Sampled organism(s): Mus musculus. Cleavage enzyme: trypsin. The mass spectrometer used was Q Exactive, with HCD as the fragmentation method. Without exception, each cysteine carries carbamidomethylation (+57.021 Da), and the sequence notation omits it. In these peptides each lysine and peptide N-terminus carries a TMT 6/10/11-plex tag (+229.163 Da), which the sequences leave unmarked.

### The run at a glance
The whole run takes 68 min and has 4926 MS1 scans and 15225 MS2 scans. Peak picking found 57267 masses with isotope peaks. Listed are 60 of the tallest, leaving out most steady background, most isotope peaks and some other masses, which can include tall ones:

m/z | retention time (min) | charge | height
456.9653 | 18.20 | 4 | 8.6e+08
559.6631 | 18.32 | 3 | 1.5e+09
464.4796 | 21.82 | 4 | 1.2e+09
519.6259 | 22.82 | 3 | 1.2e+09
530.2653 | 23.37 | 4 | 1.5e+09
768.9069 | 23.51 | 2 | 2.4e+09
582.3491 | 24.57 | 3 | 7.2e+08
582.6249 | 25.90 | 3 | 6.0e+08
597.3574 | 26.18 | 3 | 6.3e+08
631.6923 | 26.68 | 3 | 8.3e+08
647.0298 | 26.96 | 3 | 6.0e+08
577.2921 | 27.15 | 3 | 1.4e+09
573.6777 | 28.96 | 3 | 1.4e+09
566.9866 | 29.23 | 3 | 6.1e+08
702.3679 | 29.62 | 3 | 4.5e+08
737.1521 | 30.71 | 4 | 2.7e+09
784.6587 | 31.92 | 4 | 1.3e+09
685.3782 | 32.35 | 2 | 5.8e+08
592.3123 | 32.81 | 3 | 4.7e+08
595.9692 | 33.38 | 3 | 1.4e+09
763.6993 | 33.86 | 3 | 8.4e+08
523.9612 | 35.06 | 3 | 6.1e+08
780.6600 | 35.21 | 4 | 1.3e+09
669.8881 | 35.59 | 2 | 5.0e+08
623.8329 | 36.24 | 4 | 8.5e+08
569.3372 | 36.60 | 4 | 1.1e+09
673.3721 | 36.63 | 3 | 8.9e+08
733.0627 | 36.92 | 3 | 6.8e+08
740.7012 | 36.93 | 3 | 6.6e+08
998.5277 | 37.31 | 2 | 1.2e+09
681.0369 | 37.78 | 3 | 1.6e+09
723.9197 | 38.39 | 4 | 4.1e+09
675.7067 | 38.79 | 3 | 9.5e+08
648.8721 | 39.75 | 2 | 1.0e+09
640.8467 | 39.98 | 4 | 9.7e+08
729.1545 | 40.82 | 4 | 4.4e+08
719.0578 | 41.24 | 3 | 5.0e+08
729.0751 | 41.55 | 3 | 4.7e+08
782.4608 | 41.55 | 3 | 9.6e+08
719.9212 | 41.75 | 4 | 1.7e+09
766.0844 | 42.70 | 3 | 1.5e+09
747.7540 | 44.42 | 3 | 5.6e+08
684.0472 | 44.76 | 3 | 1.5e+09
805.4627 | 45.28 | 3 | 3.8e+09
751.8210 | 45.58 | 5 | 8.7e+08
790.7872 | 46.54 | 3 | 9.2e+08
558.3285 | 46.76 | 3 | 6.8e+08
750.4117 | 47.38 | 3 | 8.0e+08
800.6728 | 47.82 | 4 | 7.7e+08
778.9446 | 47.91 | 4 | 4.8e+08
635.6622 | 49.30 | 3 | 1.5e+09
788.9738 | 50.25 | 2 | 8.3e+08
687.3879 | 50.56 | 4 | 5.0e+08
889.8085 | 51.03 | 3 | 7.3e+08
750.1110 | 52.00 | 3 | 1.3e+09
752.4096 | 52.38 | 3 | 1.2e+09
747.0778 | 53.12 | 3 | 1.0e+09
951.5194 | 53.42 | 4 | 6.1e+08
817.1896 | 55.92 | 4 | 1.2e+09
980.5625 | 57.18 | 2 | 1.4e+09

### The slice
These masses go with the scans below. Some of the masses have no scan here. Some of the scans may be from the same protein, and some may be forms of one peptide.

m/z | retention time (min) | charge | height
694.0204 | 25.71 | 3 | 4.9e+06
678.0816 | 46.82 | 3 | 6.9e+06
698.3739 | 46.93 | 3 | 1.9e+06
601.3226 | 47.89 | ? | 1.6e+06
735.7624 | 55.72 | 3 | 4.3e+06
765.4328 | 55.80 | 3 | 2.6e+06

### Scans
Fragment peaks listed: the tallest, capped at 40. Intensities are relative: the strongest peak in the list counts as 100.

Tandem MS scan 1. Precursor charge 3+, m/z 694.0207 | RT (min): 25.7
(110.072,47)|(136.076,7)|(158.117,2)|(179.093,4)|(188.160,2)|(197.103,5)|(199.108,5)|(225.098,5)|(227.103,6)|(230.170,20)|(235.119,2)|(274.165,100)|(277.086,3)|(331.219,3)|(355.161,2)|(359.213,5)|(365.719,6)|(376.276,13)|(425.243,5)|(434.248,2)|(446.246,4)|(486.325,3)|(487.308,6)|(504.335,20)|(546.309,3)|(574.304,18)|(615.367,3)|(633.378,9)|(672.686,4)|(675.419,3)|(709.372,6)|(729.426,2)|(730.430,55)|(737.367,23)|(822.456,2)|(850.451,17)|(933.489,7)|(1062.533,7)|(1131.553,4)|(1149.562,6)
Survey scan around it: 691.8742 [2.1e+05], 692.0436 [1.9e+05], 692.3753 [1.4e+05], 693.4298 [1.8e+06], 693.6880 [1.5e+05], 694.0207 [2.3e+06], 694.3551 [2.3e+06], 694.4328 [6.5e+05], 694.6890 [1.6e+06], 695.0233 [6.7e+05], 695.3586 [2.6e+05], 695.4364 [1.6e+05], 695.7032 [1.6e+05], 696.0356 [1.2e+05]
Hits:
1. ESQYLM(ox)ESHPEQK [99%]
Fragment ions: y1 (376.276), y2 (504.335), y3 (633.378), y4 (730.430), y4^2 (365.719), y5^2 (434.248), b1 (359.213), b2 (446.246), b3 (574.304), b4 (737.367), b5 (850.451), y2-H2O (486.325), y2-NH3 (487.308), y3-H2O (615.367), y5-H2O^2 (425.243), b6-CH4SO (933.489), b7-CH4SO (1062.533), b8-CH4SO (1149.562), a1 (331.219), a3 (546.309), a4 (709.372), a5 (822.456), parent-CH4SO^3 (672.686), int SH-CO (197.103), int PE-CO (199.108), int SH (225.098), int PE (227.103), int HP (235.119), int M(ox)E (277.086), int PEQ (355.161), imm(H) (110.072), imm(Y) (136.076), cleaved tag (230.170)

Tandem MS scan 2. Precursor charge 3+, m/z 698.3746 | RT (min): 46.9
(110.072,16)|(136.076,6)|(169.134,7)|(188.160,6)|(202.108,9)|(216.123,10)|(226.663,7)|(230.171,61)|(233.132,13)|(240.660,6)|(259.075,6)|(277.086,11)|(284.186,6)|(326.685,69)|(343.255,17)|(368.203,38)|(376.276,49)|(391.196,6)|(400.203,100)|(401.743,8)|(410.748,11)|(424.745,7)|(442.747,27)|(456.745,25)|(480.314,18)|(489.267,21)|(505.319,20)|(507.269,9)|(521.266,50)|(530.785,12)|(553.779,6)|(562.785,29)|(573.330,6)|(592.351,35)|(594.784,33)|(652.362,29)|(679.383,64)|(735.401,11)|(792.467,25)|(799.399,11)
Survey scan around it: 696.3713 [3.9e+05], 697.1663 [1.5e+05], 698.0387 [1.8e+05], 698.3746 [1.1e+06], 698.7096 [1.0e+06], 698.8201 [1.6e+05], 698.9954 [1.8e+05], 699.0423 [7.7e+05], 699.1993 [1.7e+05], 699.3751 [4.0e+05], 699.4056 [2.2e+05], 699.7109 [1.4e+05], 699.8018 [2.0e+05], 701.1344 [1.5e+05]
Hits:
1. LHGDM(ox)LEM(ox)ILSSEK [99%]
Fragment ions: y1 (376.276), y2 (505.319), y3 (592.351), y4 (679.383), y5 (792.467), b1 (343.255), b2 (480.314), b2^2 (240.660), b4 (652.362), b4^2 (326.685), b5 (799.399), b5^2 (400.203), b6^2 (456.745), b7^2 (521.266), b8^2 (594.784), b5-CH4SO (735.401), b5-H2O^2 (391.196), int EM(ox)-H2O (259.075), int EM(ox) (277.086), imm(H) (110.072), cleaved tag (230.171)

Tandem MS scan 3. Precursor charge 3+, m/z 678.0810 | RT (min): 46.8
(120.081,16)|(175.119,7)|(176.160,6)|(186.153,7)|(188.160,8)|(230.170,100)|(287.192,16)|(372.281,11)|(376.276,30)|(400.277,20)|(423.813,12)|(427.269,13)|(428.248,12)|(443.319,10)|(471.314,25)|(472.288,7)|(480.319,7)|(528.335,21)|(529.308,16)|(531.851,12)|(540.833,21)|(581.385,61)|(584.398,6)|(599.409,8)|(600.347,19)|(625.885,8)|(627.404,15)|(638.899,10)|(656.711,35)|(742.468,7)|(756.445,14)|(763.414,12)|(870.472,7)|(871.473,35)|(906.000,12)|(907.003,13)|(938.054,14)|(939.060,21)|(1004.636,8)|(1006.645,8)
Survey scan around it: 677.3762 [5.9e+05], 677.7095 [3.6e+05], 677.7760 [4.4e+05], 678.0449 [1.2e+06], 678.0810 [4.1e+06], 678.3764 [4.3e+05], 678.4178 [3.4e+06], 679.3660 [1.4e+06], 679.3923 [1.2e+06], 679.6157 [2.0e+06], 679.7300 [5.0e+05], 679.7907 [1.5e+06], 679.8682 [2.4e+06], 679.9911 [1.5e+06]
Hits:
1. GLAGVEN(deam)VSELKK [99%]
Fragment ions: y1 (376.276), y3^2 (423.813), y5^2 (531.851), y6^2 (581.385), y7^2 (638.899), b1 (287.192), b2 (400.277), b3 (471.314), b4 (528.335), b5 (627.404), b6 (756.445), b7 (871.473), a2 (372.281), a3 (443.319), a5 (599.409), cleaved tag (230.170)

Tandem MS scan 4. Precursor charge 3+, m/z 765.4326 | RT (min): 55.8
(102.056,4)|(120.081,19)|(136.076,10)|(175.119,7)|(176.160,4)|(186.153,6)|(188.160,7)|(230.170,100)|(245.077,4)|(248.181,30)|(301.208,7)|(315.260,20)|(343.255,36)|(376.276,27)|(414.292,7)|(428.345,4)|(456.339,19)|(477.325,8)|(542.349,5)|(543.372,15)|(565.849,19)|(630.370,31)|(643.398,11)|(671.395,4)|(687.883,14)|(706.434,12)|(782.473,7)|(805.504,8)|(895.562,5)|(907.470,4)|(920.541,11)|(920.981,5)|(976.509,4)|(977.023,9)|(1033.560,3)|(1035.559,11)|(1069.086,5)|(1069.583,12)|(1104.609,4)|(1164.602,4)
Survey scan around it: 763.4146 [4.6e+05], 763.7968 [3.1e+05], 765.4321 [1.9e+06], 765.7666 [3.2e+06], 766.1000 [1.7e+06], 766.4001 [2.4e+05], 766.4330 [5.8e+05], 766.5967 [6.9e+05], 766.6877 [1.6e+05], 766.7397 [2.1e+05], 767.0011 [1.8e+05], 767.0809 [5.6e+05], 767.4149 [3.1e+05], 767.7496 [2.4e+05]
Hits:
1. LLSYVDDEAFIRD(-h2o)VAK [85%]
Fragment ions: y1 (376.276), y4 (643.398), y8^2 (565.849), y9^2 (630.370), y10^2 (687.883), b1 (343.255), b2 (456.339), b3 (543.372), b4 (706.434), b5 (805.504), b7 (1035.559), b8 (1164.602), y5-NH3 (782.473), y6-NH3 (895.562), a1 (315.260), a2 (428.345), int DE (245.077), imm(E) (102.056), imm(F) (120.081), imm(Y) (136.076), cleaved tag (230.170)

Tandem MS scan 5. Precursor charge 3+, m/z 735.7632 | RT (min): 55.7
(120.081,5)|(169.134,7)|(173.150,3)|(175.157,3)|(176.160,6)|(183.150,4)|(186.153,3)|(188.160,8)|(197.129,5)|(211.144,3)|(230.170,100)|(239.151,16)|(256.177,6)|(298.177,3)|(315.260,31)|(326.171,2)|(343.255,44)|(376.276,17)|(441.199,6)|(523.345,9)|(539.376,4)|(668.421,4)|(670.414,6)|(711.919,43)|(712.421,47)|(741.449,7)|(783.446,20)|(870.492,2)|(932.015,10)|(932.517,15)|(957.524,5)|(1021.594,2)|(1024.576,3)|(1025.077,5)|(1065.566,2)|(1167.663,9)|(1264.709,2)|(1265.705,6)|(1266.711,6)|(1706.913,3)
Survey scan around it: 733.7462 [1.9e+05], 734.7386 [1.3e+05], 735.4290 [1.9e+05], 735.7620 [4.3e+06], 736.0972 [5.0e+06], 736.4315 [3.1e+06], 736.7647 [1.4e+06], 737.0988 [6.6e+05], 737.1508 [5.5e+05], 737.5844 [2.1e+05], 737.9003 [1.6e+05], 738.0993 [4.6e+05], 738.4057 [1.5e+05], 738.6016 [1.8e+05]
Hits:
1. LPVEDVRPLSEAFFK [99%]
Fragment ions: y1 (376.276), y2 (523.345), y3 (670.414), y4 (741.449), y5 (870.492), y6 (957.524), y8 (1167.663), y10^2 (711.919), y14^2 (932.015), b1 (343.255), b3 (539.376), b4 (668.421), b5 (783.446), b7-NH3 (1021.594), a1 (315.260), int PV-CO (169.134), int PL-CO (183.150), int PV (197.129), int PL (211.144), int VR (256.177), int PLS (298.177), int PVE (326.171), int PVED (441.199), imm(F) (120.081), cleaved tag (230.170), y10^2 isotope (712.421), y14^2 isotope (932.517)

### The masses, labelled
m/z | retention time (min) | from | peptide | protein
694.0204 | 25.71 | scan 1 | ESQYLM(ox)ESHPEQK | Sptb
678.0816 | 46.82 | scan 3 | GLAGVEN(deam)VSELKK | Pygm
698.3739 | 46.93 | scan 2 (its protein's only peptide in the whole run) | LHGDM(ox)LEM(ox)ILSSEK | Prkd1 (or a close relative) (rests on one peptide)
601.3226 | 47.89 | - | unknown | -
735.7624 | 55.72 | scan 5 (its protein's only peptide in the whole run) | LPVEDVRPLSEAFFK | Abca9 (rests on one peptide)
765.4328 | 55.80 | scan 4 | LLSYVDDEAFIRD(-h2o)VAK | Pygm

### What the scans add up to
- Scans 3 and 4: 2 peptides of Glycogen phosphorylase, muscle form (Pygm, Q9WUB3). These scans cover residues 18-30 and 522-537 of its 842 residues.